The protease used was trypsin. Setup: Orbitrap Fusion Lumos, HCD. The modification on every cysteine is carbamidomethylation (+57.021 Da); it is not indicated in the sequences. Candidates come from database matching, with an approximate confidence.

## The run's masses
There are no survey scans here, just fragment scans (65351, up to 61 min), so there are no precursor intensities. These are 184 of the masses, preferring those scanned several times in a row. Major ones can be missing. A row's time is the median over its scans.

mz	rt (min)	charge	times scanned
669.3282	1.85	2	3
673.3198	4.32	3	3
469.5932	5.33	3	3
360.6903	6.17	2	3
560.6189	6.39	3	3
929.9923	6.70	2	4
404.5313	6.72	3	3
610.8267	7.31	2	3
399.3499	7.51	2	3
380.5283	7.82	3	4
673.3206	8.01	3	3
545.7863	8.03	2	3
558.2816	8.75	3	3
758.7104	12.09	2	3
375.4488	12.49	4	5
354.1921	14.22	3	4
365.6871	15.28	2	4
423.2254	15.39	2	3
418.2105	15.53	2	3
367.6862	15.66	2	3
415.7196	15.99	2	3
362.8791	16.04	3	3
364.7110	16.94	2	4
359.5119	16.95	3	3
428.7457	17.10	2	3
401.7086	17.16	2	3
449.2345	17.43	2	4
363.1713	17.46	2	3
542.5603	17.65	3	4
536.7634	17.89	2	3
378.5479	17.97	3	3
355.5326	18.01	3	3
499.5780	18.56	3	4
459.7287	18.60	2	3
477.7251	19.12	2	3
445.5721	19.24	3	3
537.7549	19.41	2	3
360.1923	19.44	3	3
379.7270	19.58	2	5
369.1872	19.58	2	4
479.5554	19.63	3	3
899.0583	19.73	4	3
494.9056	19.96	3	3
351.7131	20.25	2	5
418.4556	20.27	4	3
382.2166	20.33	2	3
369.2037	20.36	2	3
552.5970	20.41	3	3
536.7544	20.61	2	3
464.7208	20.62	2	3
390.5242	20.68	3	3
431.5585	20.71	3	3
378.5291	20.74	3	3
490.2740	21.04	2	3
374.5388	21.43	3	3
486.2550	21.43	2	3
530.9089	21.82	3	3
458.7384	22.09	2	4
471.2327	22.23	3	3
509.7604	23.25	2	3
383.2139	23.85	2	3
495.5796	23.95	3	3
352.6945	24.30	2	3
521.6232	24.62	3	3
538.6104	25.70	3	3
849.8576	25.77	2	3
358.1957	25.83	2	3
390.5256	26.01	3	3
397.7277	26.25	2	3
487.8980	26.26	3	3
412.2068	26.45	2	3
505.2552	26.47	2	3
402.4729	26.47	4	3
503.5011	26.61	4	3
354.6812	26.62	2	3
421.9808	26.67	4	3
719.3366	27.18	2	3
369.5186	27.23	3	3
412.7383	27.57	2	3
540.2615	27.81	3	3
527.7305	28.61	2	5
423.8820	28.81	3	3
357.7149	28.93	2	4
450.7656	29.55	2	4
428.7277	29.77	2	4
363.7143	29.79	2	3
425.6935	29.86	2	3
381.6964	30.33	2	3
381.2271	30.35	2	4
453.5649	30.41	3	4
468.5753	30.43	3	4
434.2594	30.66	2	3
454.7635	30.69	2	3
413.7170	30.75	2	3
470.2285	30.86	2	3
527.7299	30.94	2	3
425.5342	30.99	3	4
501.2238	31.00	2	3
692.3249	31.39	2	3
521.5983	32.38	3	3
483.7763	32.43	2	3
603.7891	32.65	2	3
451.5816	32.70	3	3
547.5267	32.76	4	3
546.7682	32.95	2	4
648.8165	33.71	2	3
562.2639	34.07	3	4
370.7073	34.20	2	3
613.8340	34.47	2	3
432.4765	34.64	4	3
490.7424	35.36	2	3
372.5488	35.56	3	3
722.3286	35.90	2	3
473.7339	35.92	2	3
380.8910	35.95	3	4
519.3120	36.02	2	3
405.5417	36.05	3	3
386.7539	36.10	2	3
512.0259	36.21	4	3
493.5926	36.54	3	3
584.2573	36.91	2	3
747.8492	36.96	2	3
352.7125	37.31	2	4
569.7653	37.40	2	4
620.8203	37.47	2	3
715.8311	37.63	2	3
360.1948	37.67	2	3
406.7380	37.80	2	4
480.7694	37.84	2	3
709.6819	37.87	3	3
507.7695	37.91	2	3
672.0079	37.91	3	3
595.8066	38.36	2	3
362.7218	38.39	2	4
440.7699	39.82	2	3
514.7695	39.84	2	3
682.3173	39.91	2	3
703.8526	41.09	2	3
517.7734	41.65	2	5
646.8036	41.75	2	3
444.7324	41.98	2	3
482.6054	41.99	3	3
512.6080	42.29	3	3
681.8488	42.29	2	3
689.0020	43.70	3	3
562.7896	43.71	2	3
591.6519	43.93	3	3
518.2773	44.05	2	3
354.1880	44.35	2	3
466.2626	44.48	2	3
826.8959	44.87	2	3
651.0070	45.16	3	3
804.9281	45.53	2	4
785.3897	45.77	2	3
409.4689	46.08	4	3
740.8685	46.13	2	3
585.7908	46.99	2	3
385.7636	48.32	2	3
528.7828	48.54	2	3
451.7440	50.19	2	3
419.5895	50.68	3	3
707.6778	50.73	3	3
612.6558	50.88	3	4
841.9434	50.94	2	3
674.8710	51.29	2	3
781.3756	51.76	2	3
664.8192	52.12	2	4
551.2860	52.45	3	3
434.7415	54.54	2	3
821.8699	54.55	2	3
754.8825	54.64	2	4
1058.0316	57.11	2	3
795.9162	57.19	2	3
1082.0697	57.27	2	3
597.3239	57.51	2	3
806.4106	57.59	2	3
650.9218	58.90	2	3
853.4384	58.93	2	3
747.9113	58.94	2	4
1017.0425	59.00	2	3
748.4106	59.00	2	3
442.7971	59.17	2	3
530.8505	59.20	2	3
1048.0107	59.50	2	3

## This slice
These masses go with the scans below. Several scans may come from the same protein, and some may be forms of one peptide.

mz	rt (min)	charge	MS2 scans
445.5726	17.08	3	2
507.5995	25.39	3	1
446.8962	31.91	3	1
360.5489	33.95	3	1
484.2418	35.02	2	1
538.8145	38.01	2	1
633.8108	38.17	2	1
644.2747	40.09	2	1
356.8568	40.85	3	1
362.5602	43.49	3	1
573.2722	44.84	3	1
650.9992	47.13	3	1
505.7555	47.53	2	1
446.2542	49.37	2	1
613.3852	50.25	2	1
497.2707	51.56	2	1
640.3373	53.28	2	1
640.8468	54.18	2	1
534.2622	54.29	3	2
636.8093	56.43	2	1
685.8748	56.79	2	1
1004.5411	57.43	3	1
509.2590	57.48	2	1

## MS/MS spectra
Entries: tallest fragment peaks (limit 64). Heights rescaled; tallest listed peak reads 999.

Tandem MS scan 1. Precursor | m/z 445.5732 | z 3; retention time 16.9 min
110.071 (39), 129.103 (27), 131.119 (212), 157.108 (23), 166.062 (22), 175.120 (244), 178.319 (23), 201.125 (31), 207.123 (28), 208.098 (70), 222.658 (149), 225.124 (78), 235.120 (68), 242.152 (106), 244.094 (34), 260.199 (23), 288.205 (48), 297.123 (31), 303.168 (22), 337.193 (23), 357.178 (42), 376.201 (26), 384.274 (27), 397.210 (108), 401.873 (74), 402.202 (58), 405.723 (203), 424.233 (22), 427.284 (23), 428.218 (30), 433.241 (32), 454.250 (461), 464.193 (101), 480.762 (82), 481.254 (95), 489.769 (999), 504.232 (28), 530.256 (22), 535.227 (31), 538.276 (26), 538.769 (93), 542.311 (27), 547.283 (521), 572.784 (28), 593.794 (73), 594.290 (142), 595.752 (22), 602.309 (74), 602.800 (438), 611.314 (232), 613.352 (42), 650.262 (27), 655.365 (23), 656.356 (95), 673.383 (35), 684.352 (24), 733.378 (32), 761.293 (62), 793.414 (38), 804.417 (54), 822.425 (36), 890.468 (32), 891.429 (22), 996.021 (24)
Fragment annotation: y1+ at 175.120 | y3++ at 222.658 | y5+ at 673.383 | y5++ at 337.193 | y6++ at 405.723 | y7++ at 454.250 | y8++ at 489.769 | y9++ at 547.283 | y10++ at 611.314 | b2+ at 242.152 | b3+ at 357.178 | b4+ at 428.218 | y3-NH3+ at 427.284 | y4-NH3+ at 542.311 | y5-H2O+ at 655.365 | y5-NH3+ at 656.356 | y6-NH3+ at 793.414 | y6-NH3++ at 397.210 | y7-NH3+ at 890.468 | y8-H2O++ at 480.762 | y8-NH3++ at 481.254 | y9-H2O++ at 538.276 | y9-NH3++ at 538.769 | y10-H2O++ at 602.309 | y10-NH3++ at 602.800 | b2-NH3+ at 225.124 | internal-PH at 235.120 | internal-QD at 244.094 | internal-PHND at 464.193 | internal-PHNDLR at 733.378 | H immonium at 110.071
Top hit: LQDAPHNDLRR
Confidence: 99%

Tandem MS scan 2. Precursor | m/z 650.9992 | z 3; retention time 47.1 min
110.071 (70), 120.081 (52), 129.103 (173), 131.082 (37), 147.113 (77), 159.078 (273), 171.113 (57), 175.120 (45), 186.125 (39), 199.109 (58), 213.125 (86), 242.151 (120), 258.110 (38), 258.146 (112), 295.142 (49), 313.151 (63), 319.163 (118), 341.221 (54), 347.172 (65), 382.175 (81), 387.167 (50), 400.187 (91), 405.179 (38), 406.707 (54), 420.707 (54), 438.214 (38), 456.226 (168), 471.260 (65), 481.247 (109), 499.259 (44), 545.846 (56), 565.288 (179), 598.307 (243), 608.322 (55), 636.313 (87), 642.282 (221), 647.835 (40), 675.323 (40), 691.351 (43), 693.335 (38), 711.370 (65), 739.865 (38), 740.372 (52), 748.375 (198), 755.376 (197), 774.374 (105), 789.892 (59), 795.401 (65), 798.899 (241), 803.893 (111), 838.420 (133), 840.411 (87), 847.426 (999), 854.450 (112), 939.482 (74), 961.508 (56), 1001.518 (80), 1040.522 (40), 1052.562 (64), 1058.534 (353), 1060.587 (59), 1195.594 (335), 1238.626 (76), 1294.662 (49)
Fragment annotation: y1+ at 147.113 | y3+ at 319.163 | y4+ at 456.226 | y6+ at 642.282 | y7+ at 755.376 | y8+ at 854.450 | y9+ at 1001.518 | y10+ at 1058.534 | y11+ at 1195.594 | y11++ at 598.307 | y12+ at 1294.662 | y12++ at 647.835 | y13++ at 691.351 | y15++ at 798.899 | y16++ at 847.426 | y16+++ at 565.288 | b2+ at 159.078 | b3+ at 258.146 | b15++ at 748.375 | y1-H2O+ at 129.103 | y4-H2O+ at 438.214 | y10-H2O+ at 1040.522 | y15-H2O++ at 789.892 | y16-H2O++ at 838.420 | b15-NH3++ at 739.865 | a2+ at 131.082 | internal-IG at 171.113 | internal-PT at 199.109 | internal-PTN-H2O at 295.142 | internal-PTN at 313.151 | internal-PTNS at 400.187 | internal-PTNSVH at 636.313 | H immonium at 110.071 | F immonium at 120.081 | b15-NH3++ 13C at 740.372
Top hit: TGVPTNSVHGFVIGEHGDK
Confidence: 99%

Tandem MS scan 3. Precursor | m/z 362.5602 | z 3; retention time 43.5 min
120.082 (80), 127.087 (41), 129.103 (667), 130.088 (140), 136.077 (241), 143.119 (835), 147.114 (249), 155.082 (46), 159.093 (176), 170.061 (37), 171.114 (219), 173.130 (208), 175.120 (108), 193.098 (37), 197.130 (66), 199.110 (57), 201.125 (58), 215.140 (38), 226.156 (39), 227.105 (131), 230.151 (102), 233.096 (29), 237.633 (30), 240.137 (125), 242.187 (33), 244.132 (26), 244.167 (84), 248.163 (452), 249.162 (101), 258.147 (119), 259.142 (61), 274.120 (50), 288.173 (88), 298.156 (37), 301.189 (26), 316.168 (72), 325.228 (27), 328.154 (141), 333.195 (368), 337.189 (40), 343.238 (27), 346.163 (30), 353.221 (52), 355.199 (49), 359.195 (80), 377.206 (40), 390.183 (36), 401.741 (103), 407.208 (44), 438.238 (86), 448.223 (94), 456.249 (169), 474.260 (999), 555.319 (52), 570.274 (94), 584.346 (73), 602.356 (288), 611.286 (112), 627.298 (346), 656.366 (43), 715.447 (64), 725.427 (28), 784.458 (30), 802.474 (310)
Fragment annotation: y1+ at 147.114 | y2+ at 248.163 | y3+ at 377.206 | y4+ at 474.260 | y4++ at 237.633 | y5+ at 602.356 | y6+ at 715.447 | y7+ at 802.474 | y7++ at 401.741 | b2+ at 171.114 | y1-H2O+ at 129.103 | y1-NH3+ at 130.088 | y2-H2O+ at 230.151 | y3-H2O+ at 359.195 | y4-H2O+ at 456.249 | y5-H2O+ at 584.346 | y7-H2O+ at 784.458 | b4-H2O+ at 353.221 | a2+ at 143.119 | internal-IS-CO at 173.130 | internal-PE-CO at 199.110 | internal-IS at 201.125 | internal-KP at 226.156 | internal-PE at 227.105 | internal-GIS-H2O at 240.137 | internal-LK at 242.187 | internal-GIS at 258.147 | internal-PET at 328.154 | internal-KPE-H2O at 337.189 | internal-KPE at 355.199
Top hit: IGISLKPETK
Confidence: 99%

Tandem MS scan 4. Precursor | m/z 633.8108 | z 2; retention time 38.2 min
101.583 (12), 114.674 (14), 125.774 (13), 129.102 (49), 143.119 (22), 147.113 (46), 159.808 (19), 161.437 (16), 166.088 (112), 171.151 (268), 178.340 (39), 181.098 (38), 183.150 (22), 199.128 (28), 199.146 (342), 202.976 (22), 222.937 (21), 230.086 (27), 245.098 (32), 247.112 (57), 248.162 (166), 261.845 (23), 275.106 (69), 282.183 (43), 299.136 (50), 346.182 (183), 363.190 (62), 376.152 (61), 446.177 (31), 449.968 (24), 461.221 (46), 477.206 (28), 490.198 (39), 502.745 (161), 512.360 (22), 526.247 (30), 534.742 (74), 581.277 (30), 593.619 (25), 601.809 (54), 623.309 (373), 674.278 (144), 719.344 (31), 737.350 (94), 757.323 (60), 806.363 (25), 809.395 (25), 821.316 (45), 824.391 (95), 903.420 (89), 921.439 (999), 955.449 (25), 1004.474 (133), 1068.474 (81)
Fragment annotation: y1+ at 147.113 | y2+ at 248.162 | y3+ at 363.190 | y5+ at 623.309 | y6+ at 737.350 | y7+ at 824.391 | y8+ at 921.439 | y8++ at 461.221 | y9+ at 1068.474 | y9++ at 534.742 | b2+ at 199.146 | b3+ at 346.182 | y1-H2O+ at 129.102 | y6-H2O+ at 719.344 | y8-H2O+ at 903.420 | y9-CH4SO+ at 1004.474 | y9-CH4SO++ at 502.745 | b3-CH4SO+ at 282.183 | a2+ at 171.151 | precursor-CH4SO++ at 601.809 | internal-M[Oxidation]P at 245.098 | internal-VM[Oxidation] at 247.112 | internal-PSN at 299.136 | internal-PYD at 376.152 | internal-M[Oxidation]PSN at 446.177 | internal-NPYD at 490.198 | internal-PSNPYD at 674.278
Top hit: VVM[Oxidation]PSNPYDTK
Confidence: 99%

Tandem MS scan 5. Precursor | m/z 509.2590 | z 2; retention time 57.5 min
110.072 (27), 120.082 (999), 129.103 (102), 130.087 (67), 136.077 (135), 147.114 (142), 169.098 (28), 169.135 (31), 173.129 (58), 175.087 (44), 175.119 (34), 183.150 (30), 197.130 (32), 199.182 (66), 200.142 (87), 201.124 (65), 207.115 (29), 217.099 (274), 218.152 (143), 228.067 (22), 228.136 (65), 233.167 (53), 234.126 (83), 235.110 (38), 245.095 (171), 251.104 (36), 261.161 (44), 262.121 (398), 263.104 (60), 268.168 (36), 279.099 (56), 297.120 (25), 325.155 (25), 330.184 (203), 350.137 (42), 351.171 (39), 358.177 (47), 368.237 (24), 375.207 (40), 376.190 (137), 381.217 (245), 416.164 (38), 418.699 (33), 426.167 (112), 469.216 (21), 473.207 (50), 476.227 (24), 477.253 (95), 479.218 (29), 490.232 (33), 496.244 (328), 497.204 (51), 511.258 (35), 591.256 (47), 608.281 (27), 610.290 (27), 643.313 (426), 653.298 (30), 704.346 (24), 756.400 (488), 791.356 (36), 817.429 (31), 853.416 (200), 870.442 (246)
Fragment annotation: y1+ at 147.114 | y2+ at 218.152 | y3+ at 381.217 | y4+ at 496.244 | y5+ at 643.313 | y6+ at 756.400 | y7+ at 870.442 | b2+ at 262.121 | b3+ at 375.207 | y1-H2O+ at 129.103 | y1-NH3+ at 130.087 | y2-H2O+ at 200.142 | y2-NH3+ at 201.124 | y4-NH3+ at 479.218 | y7-NH3+ at 853.416 | b2-NH3+ at 245.095 | b3-NH3+ at 358.177 | a2+ at 234.126 | internal-YA-CO at 207.115 | internal-NL at 228.136 | internal-LF-CO at 233.167 | internal-YA at 235.110 | internal-DY-CO at 251.104 | internal-LF at 261.161 | internal-FD at 263.104 | internal-DY at 279.099 | internal-DYA at 350.137 | internal-LFD at 376.190 | internal-FDY at 426.167 | internal-NLFD at 490.232 | internal-FDYA at 497.204 | F immonium at 120.082 | Y immonium at 136.077
Top hit: FNLFDYAK
Confidence: 99%

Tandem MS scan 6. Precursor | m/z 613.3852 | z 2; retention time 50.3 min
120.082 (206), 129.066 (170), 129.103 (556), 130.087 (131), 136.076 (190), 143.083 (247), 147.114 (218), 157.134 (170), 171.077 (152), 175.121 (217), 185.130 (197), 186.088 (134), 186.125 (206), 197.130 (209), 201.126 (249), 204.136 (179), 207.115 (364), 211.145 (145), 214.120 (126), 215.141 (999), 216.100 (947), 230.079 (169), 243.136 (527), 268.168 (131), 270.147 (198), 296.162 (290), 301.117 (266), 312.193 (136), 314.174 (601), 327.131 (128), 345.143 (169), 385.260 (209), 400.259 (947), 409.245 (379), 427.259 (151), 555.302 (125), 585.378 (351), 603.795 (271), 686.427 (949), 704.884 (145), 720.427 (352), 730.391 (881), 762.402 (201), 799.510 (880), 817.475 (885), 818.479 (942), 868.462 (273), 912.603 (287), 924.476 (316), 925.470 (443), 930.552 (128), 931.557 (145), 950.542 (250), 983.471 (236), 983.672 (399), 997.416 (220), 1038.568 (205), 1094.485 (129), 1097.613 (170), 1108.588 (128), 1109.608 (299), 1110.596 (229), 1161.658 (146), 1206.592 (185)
Fragment annotation: y1+ at 147.114 | y2+ at 204.136 | y4+ at 400.259 | y6+ at 585.378 | y7+ at 686.427 | y8+ at 799.510 | y9+ at 912.603 | b2+ at 243.136 | b3+ at 314.174 | b4+ at 427.259 | y1-H2O+ at 129.103 | y1-NH3+ at 130.087 | y2-H2O+ at 186.125 | b3-H2O+ at 296.162 | b4-H2O+ at 409.245 | a2+ at 215.141
Top hit: EIALLTGKPVGK
Confidence: 99%

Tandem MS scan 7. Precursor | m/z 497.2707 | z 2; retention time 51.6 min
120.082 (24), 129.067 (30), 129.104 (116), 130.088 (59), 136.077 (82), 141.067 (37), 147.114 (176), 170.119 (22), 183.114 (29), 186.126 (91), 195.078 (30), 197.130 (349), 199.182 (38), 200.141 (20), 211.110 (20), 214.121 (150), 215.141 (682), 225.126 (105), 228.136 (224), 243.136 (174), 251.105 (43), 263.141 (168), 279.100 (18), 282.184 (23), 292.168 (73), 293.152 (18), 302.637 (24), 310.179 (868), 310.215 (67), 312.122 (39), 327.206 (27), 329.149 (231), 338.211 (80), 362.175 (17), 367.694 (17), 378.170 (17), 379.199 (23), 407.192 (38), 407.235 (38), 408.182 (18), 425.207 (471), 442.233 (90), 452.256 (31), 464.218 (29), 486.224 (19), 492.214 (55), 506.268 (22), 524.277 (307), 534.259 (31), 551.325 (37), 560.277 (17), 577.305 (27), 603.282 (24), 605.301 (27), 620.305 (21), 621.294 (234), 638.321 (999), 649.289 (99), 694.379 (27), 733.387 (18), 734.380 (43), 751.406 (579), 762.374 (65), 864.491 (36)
Fragment annotation: y1+ at 147.114 | y2+ at 310.179 | y3+ at 425.207 | y4+ at 524.277 | y5+ at 638.321 | y6+ at 751.406 | y7+ at 864.491 | b2+ at 243.136 | y1-H2O+ at 129.104 | y1-NH3+ at 130.088 | y2-H2O+ at 292.168 | y2-NH3+ at 293.152 | y3-H2O+ at 407.192 | y3-NH3+ at 408.182 | y4-H2O+ at 506.268 | y5-H2O+ at 620.305 | y5-NH3+ at 621.294 | y6-NH3+ at 734.380 | y6-NH3++ at 367.694 | b2-H2O+ at 225.126 | b3-H2O+ at 338.211 | b4-H2O+ at 452.256 | b5-H2O+ at 551.325 | a2+ at 215.141 | internal-NV-CO at 186.126 | internal-IN-CO at 200.141 | internal-NV at 214.121 | internal-IN at 228.136 | internal-DY-CO at 251.105 | internal-DY at 279.100 | internal-INV at 327.206 | internal-NVD at 329.149 | internal-VDY at 378.170 | internal-INVD at 442.233 | internal-NVDY at 492.214 | Y immonium at 136.077
Top hit: ELINVDYK
Confidence: 99%

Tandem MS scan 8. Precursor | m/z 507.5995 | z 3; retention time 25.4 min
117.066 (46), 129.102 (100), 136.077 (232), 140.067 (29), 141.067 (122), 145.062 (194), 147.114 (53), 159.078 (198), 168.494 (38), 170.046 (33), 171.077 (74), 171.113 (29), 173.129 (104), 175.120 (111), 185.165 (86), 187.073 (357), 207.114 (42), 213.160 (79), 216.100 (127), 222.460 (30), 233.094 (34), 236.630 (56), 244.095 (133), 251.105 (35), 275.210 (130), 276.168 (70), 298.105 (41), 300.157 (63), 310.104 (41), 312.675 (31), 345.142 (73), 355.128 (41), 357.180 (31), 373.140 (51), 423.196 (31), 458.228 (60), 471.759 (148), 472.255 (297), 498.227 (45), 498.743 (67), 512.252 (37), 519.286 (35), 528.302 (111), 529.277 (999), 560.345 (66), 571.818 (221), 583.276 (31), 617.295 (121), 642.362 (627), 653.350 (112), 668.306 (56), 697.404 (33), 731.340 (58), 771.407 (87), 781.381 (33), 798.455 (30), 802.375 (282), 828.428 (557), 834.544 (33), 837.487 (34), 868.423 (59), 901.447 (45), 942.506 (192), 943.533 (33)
Fragment annotation: y1+ at 147.114 | y2+ at 275.210 | y5+ at 560.345 | y6+ at 697.404 | y7+ at 798.455 | y9+ at 942.506 | y9++ at 471.759 | y10++ at 528.302 | y11++ at 571.818 | y12++ at 653.350 | b2+ at 145.062 | b3+ at 216.100 | y1-H2O+ at 129.102 | a2+ at 117.066 | Y immonium at 136.077
Top hit: SGAYSIGSTHGIDKK
Confidence: 99%

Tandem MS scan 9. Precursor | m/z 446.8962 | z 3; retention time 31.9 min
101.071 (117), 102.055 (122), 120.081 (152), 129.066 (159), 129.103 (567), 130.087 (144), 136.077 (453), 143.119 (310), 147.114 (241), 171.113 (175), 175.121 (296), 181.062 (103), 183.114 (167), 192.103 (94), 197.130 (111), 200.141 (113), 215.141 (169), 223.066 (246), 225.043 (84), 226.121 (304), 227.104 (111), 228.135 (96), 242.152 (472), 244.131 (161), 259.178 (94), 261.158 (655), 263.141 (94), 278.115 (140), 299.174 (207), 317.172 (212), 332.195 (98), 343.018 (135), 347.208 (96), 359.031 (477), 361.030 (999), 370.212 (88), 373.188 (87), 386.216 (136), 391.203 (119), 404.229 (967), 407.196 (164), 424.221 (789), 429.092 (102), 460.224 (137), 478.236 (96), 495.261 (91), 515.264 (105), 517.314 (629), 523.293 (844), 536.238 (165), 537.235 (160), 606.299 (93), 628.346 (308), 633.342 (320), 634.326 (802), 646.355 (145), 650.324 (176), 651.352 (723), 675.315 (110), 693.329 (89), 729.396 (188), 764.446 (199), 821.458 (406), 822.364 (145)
Fragment annotation: y1+ at 175.121 | y3+ at 347.208 | y4+ at 404.229 | y5+ at 517.314 | y6+ at 646.355 | b2+ at 244.131 | b3+ at 391.203 | b4+ at 478.236 | b5+ at 606.299 | b6+ at 693.329 | b7+ at 822.364 | y4-H2O+ at 386.216 | y6-H2O+ at 628.346 | b2-H2O+ at 226.121 | b2-NH3+ at 227.104 | b3-H2O+ at 373.188 | b4-H2O+ at 460.224 | b6-H2O+ at 675.315 | Q immonium at 101.071 | F immonium at 120.081
Top hit: KDFSQSQ[Deamidated]LGTAR
Confidence: 99%

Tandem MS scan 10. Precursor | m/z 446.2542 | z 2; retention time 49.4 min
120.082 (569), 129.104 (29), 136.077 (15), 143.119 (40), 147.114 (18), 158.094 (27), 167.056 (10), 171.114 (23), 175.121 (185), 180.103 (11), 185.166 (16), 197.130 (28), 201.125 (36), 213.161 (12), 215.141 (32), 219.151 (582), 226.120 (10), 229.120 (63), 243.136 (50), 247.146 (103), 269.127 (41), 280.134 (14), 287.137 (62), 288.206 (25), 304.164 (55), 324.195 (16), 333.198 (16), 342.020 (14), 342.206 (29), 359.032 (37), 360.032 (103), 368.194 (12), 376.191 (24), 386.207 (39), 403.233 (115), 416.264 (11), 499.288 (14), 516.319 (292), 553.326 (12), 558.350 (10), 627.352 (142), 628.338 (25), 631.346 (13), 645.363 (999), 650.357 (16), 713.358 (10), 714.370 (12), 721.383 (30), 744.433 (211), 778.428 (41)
Fragment annotation: y1+ at 175.121 | y2+ at 304.164 | y3+ at 403.233 | y4+ at 516.319 | y5+ at 645.363 | y6+ at 744.433 | b2+ at 247.146 | b3+ at 376.191 | y1-NH3+ at 158.094 | y2-NH3+ at 287.137 | y3-NH3+ at 386.207 | y4-NH3+ at 499.288 | y5-H2O+ at 627.352 | y5-NH3+ at 628.338 | a2+ at 219.151 | internal-LV-CO at 185.166 | internal-VE-CO at 201.125 | internal-LV at 213.161 | internal-EL-CO at 215.141 | internal-VE at 229.120 | internal-EL at 243.136 | internal-VEL-H2O at 324.195 | internal-VEL at 342.206 | F immonium at 120.082
Top hit: FVELVER
Confidence: 99%

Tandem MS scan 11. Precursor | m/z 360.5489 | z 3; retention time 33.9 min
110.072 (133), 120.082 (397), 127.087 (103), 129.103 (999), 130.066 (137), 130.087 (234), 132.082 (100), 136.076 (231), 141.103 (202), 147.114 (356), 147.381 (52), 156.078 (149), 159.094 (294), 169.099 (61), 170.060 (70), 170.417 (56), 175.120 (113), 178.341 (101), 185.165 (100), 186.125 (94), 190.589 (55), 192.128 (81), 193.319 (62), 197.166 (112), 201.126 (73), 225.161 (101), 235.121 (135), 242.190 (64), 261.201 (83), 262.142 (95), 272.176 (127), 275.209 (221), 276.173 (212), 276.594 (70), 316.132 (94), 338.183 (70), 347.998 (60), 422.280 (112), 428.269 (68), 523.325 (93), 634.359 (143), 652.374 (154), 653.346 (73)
Fragment annotation: y1+ at 147.114 | y2+ at 275.209 | y3+ at 422.280 | y4+ at 523.325 | y5+ at 652.374 | b2+ at 242.190 | b3+ at 428.269 | y1-H2O+ at 129.103 | y1-NH3+ at 130.087 | y5-H2O+ at 634.359 | b2-NH3+ at 225.161 | F immonium at 120.082 | W immonium at 159.094
Top hit: KLWETFKK
Confidence: 99%

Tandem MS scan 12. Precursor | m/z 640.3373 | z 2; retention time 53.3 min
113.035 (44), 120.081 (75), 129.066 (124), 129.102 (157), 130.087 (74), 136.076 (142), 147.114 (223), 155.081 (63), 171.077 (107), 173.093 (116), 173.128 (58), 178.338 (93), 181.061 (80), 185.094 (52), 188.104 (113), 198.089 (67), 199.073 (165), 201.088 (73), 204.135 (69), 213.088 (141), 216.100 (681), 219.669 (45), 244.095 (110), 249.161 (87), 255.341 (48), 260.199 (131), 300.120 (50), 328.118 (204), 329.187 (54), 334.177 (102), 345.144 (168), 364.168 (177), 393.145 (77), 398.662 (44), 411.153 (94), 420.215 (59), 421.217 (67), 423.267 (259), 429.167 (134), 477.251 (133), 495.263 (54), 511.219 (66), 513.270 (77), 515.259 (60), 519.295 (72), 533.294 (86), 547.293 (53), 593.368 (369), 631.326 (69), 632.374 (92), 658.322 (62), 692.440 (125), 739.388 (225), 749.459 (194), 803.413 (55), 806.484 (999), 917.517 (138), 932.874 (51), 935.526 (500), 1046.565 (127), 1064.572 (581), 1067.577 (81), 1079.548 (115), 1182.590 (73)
Fragment annotation: y1+ at 147.114 | y2+ at 260.199 | y3+ at 423.267 | y5+ at 593.368 | y6+ at 692.440 | y7+ at 749.459 | y8+ at 806.484 | y9+ at 935.526 | y10+ at 1064.572 | b2+ at 216.100 | b3+ at 345.144 | y1-H2O+ at 129.102 | y1-NH3+ at 130.087 | y9-H2O+ at 917.517 | y10-H2O+ at 1046.565 | b2-H2O+ at 198.089 | b2-NH3+ at 199.073 | b3-NH3+ at 328.118 | a2+ at 188.104 | precursor-H2O++ at 631.326 | internal-NE at 244.095 | internal-GLY at 334.177 | Y immonium at 136.076
Top hit: TNEEGGVGLYLK
Confidence: 99%

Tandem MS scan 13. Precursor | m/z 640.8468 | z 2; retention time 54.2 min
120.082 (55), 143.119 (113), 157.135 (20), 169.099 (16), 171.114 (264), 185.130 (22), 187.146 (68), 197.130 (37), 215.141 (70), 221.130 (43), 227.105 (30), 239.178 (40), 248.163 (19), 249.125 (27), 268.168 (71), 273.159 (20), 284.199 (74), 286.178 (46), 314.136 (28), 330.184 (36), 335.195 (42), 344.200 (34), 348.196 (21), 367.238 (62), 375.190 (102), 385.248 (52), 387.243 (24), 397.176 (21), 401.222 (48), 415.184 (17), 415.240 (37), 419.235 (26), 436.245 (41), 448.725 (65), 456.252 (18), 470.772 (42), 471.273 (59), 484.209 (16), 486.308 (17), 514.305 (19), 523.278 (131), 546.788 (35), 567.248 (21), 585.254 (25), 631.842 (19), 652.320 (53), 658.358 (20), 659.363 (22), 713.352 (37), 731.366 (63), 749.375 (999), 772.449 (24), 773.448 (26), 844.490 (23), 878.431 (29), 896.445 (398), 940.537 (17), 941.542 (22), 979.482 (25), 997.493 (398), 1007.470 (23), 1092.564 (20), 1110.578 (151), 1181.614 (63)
Fragment annotation: y2+ at 248.163 | y3+ at 335.195 | y4+ at 436.245 | y5+ at 523.278 | y6+ at 652.320 | y7+ at 749.375 | y7++ at 375.190 | y8+ at 896.445 | y8++ at 448.725 | y9+ at 997.493 | y10+ at 1110.578 | y11+ at 1181.614 | b2+ at 171.114 | b3+ at 284.199 | b4+ at 385.248 | y7-H2O+ at 731.366 | y8-H2O+ at 878.431 | y9-H2O+ at 979.482 | y10-H2O+ at 1092.564 | y10-H2O++ at 546.788 | b4-H2O+ at 367.238 | b5-H2O+ at 514.305 | a2+ at 143.119 | precursor-H2O++ at 631.842 | internal-AL-CO at 157.135 | internal-AL at 185.130 | internal-LT-CO at 187.146 | internal-LT-H2O at 197.130 | internal-LT at 215.141 | internal-TF-CO at 221.130 | internal-PE at 227.105 | internal-TF at 249.125 | internal-ALT-H2O at 268.168 | internal-ALT at 286.178 | internal-PES at 314.136 | internal-PEST at 415.184 | F immonium at 120.082
Top hit: VALTFPESTSTK
Confidence: 99%

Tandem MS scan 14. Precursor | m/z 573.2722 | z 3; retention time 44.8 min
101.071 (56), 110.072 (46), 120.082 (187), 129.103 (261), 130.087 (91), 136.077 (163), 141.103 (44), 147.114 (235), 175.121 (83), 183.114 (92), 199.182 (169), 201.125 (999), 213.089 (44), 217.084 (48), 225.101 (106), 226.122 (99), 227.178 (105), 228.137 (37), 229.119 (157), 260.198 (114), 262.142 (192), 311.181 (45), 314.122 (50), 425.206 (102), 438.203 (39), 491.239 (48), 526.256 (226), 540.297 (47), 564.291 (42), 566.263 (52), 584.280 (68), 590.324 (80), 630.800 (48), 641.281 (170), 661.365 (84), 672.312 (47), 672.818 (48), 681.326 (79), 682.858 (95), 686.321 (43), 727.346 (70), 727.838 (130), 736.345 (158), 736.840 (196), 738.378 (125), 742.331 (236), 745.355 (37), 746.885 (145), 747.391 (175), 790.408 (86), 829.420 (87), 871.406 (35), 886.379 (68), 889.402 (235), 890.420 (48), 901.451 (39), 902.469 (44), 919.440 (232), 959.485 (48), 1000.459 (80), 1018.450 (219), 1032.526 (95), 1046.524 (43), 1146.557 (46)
Fragment annotation: y1+ at 147.114 | y2+ at 262.142 | y3+ at 425.206 | y4+ at 526.256 | y5+ at 641.281 | y6+ at 742.331 | y7+ at 889.402 | y8+ at 1018.450 | y9+ at 1146.557 | y10++ at 630.800 | y11++ at 681.326 | y12++ at 745.355 | b2+ at 229.119 | b7+ at 829.420 | y1-H2O+ at 129.103 | y1-NH3+ at 130.087 | y7-H2O+ at 871.406 | y11-H2O++ at 672.312 | y11-NH3++ at 672.818 | y12-H2O++ at 736.345 | y12-NH3++ at 736.840 | a2+ at 201.125 | internal-TD at 217.084 | Q immonium at 101.071 | F immonium at 120.082 | Y immonium at 136.077
Top hit: DLQTNKEFTDTYDK
Confidence: 99%

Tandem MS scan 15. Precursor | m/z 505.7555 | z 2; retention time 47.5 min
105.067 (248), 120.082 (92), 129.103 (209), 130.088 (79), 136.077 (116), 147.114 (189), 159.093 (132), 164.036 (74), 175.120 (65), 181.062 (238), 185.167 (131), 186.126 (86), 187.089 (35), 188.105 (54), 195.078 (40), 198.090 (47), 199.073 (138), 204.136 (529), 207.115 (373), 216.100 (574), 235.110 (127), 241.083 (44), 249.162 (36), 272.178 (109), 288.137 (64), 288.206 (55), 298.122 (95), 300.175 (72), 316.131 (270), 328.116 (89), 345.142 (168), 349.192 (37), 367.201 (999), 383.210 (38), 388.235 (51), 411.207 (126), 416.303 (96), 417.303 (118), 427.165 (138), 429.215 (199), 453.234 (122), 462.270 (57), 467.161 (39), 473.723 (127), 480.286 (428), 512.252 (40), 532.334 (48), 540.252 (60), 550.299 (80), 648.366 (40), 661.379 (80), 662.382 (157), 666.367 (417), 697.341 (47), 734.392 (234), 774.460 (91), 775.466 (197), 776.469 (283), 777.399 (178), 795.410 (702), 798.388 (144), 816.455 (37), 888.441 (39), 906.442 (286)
Fragment annotation: y1+ at 147.114 | y2+ at 204.136 | y3+ at 367.201 | y4+ at 480.286 | y5+ at 666.367 | y6+ at 795.410 | b2+ at 216.100 | b3+ at 345.142 | y1-H2O+ at 129.103 | y1-NH3+ at 130.088 | y2-H2O+ at 186.126 | y3-H2O+ at 349.192 | y6-H2O+ at 777.399 | y7-NH3+ at 906.442 | y7-H2O++ at 453.234 | b2-H2O+ at 198.090 | b2-NH3+ at 199.073 | b3-NH3+ at 328.116 | a2+ at 188.105 | internal-WL-CO at 272.178 | internal-EW-CO at 288.137 | internal-EW-H2O at 298.122 | internal-WL at 300.175 | internal-EW at 316.131 | internal-EWL-H2O at 411.207 | internal-EWL at 429.215 | Y immonium at 136.077 | W immonium at 159.093
Top hit: SQEWLYGK
Confidence: 99%

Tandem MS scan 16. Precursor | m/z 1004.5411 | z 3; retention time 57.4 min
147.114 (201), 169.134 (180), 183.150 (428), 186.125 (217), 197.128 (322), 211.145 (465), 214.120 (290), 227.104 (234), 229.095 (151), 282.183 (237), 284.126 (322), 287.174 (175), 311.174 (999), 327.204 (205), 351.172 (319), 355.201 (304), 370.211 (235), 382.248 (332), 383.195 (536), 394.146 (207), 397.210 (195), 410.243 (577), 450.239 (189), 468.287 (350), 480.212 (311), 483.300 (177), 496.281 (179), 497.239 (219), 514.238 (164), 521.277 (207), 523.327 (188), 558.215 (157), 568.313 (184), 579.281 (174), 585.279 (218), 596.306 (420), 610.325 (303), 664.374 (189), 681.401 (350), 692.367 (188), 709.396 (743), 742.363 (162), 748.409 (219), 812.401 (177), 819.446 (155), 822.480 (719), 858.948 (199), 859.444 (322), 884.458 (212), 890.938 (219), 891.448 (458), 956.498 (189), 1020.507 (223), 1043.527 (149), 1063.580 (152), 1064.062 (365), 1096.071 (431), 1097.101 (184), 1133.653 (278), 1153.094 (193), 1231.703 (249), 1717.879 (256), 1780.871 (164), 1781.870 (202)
Fragment annotation: y1+ at 147.114 | y3+ at 351.172 | y4+ at 514.238 | y5+ at 585.279 | y8+ at 812.401 | y10+ at 1020.507 | y17+ at 1780.871 | y17++ at 890.938 | b2+ at 211.145 | b4+ at 397.210 | b5+ at 496.281 | b6+ at 610.325 | b7+ at 709.396 | b8+ at 822.480 | b12+ at 1231.703 | y3-CH4SO+ at 287.174 | y4-CH4SO+ at 450.239 | y5-CH4SO+ at 521.277 | y8-CH4SO+ at 748.409 | y9-CH4SO+ at 819.446 | y10-CH4SO+ at 956.498 | y17-CH4SO++ at 858.948 | b7-NH3+ at 692.367 | a2+ at 183.150 | a5+ at 468.287 | a7+ at 681.401 | internal-PIA at 282.183 | internal-PEG at 284.126 | internal-PVN at 311.174 | internal-NVL at 327.204 | internal-GVNV at 370.211 | internal-PEGV at 383.195 | internal-PVNV at 410.243 | internal-TQYS at 480.212 | internal-PEGVN at 497.239 | internal-PEGVNV at 596.306 | y17-CH4SO++ 13C at 859.444 | y17+ 13C at 1781.870
Top hit: IPEGVNVLPVNVPIATQYSHAAGVAYGM[Oxidation]K
Confidence: 90%

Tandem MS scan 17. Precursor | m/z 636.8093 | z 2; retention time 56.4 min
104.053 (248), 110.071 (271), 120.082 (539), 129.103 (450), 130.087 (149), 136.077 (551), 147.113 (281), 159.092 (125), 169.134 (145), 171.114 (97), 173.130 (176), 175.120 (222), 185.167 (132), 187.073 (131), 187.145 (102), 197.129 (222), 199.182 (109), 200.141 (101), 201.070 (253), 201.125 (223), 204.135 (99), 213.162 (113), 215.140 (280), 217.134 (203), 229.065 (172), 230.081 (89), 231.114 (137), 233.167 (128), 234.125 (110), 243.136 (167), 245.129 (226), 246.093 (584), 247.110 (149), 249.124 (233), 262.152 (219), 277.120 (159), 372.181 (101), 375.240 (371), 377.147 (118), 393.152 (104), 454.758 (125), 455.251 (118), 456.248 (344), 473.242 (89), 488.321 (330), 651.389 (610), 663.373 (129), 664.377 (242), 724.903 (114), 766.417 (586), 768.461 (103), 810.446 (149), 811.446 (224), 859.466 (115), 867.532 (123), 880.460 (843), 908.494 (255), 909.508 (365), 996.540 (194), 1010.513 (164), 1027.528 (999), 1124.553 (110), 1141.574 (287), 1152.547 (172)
Fragment annotation: y1+ at 175.120 | y2+ at 262.152 | y3+ at 375.240 | y4+ at 488.321 | y5+ at 651.389 | y6+ at 766.417 | y7+ at 880.460 | y8+ at 1027.528 | y9+ at 1141.574 | b2+ at 246.093 | y2-NH3+ at 245.129 | y8-NH3+ at 1010.513 | y9-NH3+ at 1124.553 | b2-NH3+ at 229.065 | internal-IS-CO at 173.130 | internal-IS at 201.125 | internal-ND at 230.081 | internal-FND at 377.147 | M immonium at 104.053 | F immonium at 120.082 | Y immonium at 136.077
Top hit: MNFNDYIISR
Confidence: 99%

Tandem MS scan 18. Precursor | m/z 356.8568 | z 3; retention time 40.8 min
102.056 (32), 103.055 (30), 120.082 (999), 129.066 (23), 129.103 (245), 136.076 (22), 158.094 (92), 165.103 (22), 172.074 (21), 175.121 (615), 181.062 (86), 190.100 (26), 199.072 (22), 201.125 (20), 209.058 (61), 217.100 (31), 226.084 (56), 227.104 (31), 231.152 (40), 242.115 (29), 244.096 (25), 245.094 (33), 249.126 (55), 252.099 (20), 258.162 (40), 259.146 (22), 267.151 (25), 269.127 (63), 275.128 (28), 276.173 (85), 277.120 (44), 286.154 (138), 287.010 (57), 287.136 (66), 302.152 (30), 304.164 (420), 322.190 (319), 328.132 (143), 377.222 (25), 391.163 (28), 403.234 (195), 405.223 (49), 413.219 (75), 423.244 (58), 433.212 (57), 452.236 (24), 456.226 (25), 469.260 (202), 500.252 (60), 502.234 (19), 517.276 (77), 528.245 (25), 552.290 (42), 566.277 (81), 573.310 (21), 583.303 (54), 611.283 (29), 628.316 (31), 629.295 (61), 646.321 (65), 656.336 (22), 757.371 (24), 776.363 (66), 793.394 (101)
Fragment annotation: y1+ at 175.121 | y2+ at 304.164 | y3+ at 403.234 | y4+ at 517.276 | y5+ at 646.321 | y6+ at 793.394 | b2+ at 276.173 | b3+ at 423.244 | b4+ at 552.290 | y1-NH3+ at 158.094 | y2-H2O+ at 286.154 | y2-NH3+ at 287.136 | y4-NH3+ at 500.252 | y5-H2O+ at 628.316 | y5-NH3+ at 629.295 | y6-NH3+ at 776.363 | y7-H2O++ at 452.236 | b2-H2O+ at 258.162 | b2-NH3+ at 259.146 | internal-EN-H2O at 226.084 | internal-EN at 244.096 | internal-FE-CO at 249.126 | internal-FE at 277.120 | internal-FEN at 391.163 | E immonium at 102.056 | F immonium at 120.082
Top hit: FKFENVER
Confidence: 98%

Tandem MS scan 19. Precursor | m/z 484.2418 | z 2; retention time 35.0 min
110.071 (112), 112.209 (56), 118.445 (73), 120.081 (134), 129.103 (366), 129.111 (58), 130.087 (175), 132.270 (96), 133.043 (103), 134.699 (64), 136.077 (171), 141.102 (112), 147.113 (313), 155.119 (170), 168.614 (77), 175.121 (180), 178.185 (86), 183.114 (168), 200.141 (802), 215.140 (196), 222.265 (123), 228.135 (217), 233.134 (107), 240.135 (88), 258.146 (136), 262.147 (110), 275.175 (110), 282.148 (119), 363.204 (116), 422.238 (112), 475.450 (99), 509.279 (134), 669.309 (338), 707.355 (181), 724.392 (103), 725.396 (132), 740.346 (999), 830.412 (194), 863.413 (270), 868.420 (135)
Fragment annotation: y1+ at 147.113 | y2+ at 275.175 | y3+ at 422.238 | y4+ at 509.279 | y5+ at 669.309 | y6+ at 740.346 | b2+ at 228.135 | y1-H2O+ at 129.103 | y1-NH3+ at 130.087 | y2-NH3+ at 258.146 | b3-NH3+ at 282.148 | a2+ at 200.141 | F immonium at 120.081 | C(cam) immonium at 133.043
Top hit: NLACSFQK
Confidence: 99%

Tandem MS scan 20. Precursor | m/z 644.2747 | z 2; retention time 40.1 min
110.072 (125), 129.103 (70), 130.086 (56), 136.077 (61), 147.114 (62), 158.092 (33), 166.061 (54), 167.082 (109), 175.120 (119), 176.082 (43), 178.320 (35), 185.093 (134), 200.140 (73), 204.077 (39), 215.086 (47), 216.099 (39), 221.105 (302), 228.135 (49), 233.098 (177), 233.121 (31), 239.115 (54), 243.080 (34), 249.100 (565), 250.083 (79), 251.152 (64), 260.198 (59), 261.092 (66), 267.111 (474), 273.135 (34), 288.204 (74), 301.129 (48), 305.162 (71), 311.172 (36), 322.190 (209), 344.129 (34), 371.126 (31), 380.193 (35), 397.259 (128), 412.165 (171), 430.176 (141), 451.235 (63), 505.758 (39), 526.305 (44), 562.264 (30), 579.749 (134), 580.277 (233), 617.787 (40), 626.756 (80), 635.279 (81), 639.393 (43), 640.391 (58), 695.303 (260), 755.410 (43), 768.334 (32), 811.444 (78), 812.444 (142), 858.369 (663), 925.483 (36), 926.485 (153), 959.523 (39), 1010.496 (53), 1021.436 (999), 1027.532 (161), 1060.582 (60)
Fragment annotation: y1+ at 175.120 | y2+ at 322.190 | y3+ at 451.235 | y4+ at 580.277 | y5+ at 695.303 | y6+ at 858.369 | y7+ at 1021.436 | y8++ at 579.749 | b2+ at 267.111 | b3+ at 430.176 | y1-NH3+ at 158.092 | y2-NH3+ at 305.162 | y4-H2O+ at 562.264 | b2-H2O+ at 249.100 | b3-H2O+ at 412.165 | a2+ at 239.115 | H immonium at 110.072 | Y immonium at 136.077
Top hit: EHYYN[Deamidated]EEFR
Confidence: 99%

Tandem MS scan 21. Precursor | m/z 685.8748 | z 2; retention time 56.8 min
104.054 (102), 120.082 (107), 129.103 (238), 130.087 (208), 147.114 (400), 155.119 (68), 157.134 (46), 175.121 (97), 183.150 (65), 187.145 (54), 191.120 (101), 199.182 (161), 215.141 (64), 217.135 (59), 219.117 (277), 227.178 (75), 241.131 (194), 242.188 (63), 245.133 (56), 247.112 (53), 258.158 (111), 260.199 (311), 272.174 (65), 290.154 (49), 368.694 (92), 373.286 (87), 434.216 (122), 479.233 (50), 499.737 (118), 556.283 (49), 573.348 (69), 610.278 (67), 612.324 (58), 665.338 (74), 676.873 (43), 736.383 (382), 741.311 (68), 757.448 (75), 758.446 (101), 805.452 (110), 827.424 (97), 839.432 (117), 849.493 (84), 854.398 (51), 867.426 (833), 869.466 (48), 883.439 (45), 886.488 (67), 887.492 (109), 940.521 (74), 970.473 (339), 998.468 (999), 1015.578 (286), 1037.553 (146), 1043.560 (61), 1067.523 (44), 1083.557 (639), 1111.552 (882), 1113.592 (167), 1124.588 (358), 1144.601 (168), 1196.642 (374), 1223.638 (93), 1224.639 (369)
Fragment annotation: y1+ at 147.114 | y2+ at 260.199 | y3+ at 373.286 | y7+ at 869.466 | y9+ at 1113.592 | b2+ at 258.158 | b6+ at 736.383 | b6++ at 368.694 | b7+ at 867.426 | b7++ at 434.216 | b8+ at 998.468 | b8++ at 499.737 | b9+ at 1111.552 | b9++ at 556.283 | b10+ at 1224.639 | y1-H2O+ at 129.103 | y1-NH3+ at 130.087 | y2-H2O+ at 242.188 | b2-NH3+ at 241.131 | a7+ at 839.432 | a8+ at 970.473 | a9+ at 1083.557 | a10+ at 1196.642 | precursor-H2O++ at 676.873 | internal-LL-CO at 199.182 | internal-PF-CO at 217.135 | internal-LL at 227.178 | internal-PF at 245.133 | internal-PFYA at 479.233 | internal-PFYAM at 610.278 | internal-PFYAMM at 741.311 | M immonium at 104.054 | F immonium at 120.082
Top hit: TRPFYAMMLLK
Confidence: 99%

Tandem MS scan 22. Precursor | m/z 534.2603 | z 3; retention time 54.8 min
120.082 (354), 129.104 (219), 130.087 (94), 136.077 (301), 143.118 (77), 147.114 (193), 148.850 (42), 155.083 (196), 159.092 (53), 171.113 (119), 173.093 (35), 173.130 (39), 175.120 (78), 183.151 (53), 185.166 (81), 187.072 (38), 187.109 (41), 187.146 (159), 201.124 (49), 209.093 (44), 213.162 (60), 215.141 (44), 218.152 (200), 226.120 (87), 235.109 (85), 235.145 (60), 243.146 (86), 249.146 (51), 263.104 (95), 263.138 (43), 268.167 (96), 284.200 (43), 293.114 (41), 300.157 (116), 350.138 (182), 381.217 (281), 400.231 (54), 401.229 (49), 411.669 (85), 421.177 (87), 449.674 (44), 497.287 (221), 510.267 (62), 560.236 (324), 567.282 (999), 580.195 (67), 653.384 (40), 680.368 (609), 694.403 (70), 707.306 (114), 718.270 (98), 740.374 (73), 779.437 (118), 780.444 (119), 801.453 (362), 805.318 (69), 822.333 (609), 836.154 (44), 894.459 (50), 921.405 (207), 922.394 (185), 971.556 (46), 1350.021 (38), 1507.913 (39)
Fragment annotation: y1+ at 147.114 | y2+ at 218.152 | y3+ at 381.217 | y5+ at 567.282 | y6+ at 680.368 | y7+ at 779.437 | y8+ at 894.459 | b2+ at 243.146 | b5+ at 560.236 | b6+ at 707.306 | b7+ at 822.333 | b7++ at 411.669 | b8+ at 921.405 | y1-H2O+ at 129.104 | y1-NH3+ at 130.087 | y2-NH3+ at 201.124 | b2-NH3+ at 226.120 | internal-IG-CO at 143.118 | internal-IG at 171.113 | internal-VI-CO at 185.166 | internal-GE at 187.072 | internal-VI at 213.162 | internal-YA at 235.109 | internal-DF at 263.104 | internal-EY at 293.114 | internal-IGE at 300.157 | internal-GEY at 350.138 | internal-GEYA at 421.177 | F immonium at 120.082 | Y immonium at 136.077 | y7+ 13C at 780.444
Top hit: NKSDDFDVIGEYAK
Confidence: 99%

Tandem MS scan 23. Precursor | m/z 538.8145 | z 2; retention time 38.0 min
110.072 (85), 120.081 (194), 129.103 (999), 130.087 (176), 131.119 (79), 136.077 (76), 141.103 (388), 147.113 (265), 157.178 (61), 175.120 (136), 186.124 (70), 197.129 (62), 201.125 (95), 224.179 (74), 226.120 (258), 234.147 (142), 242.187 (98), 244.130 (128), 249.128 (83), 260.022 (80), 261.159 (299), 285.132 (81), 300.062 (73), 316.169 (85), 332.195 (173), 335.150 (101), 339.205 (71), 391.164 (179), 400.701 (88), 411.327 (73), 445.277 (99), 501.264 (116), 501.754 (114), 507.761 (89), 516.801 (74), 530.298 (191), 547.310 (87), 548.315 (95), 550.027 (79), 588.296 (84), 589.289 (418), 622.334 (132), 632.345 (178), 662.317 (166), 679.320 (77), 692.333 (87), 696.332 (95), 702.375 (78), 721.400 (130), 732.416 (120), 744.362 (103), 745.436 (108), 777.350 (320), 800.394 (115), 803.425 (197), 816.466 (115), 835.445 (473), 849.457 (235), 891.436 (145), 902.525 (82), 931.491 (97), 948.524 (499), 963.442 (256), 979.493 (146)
Fragment annotation: y1+ at 147.113 | y2+ at 261.159 | y3+ at 332.195 | y4+ at 445.277 | y6+ at 721.400 | y7+ at 835.445 | y8+ at 948.524 | b2+ at 242.187 | b5+ at 632.345 | b6+ at 745.436 | b7+ at 816.466 | y1-H2O+ at 129.103 | y1-NH3+ at 130.087 | y2-NH3+ at 244.130 | y8-NH3+ at 931.491 | b2-H2O+ at 224.179 | b3-NH3+ at 339.205 | precursor-NH3++ at 530.298 | internal-NEF at 391.164 | F immonium at 120.081
Top hit: KLNEFLANK
Confidence: 99%

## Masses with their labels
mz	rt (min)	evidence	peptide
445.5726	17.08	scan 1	LQDAPHNDLRR
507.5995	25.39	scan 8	SGAYSIGSTHGIDKK
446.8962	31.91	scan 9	KDFSQSQ[Deamidated]LGTAR
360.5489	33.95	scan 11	KLWETFKK
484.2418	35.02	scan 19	NLACSFQK
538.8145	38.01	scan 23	KLNEFLANK
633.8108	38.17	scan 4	VVM[Oxidation]PSNPYDTK
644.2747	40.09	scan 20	EHYYN[Deamidated]EEFR
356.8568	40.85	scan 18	FKFENVER
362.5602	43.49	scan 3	IGISLKPETK
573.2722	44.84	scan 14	DLQTNKEFTDTYDK
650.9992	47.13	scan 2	TGVPTNSVHGFVIGEHGDK
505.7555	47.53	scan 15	SQEWLYGK
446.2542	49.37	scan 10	FVELVER
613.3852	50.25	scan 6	EIALLTGKPVGK
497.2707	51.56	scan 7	ELINVDYK
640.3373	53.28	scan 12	TNEEGGVGLYLK
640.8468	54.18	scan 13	VALTFPESTSTK
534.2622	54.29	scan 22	NKSDDFDVIGEYAK
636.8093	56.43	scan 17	MNFNDYIISR
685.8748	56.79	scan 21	TRPFYAMMLLK
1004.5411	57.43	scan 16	IPEGVNVLPVNVPIATQYSHAAGVAYGM[Oxidation]K
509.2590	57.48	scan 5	FNLFDYAK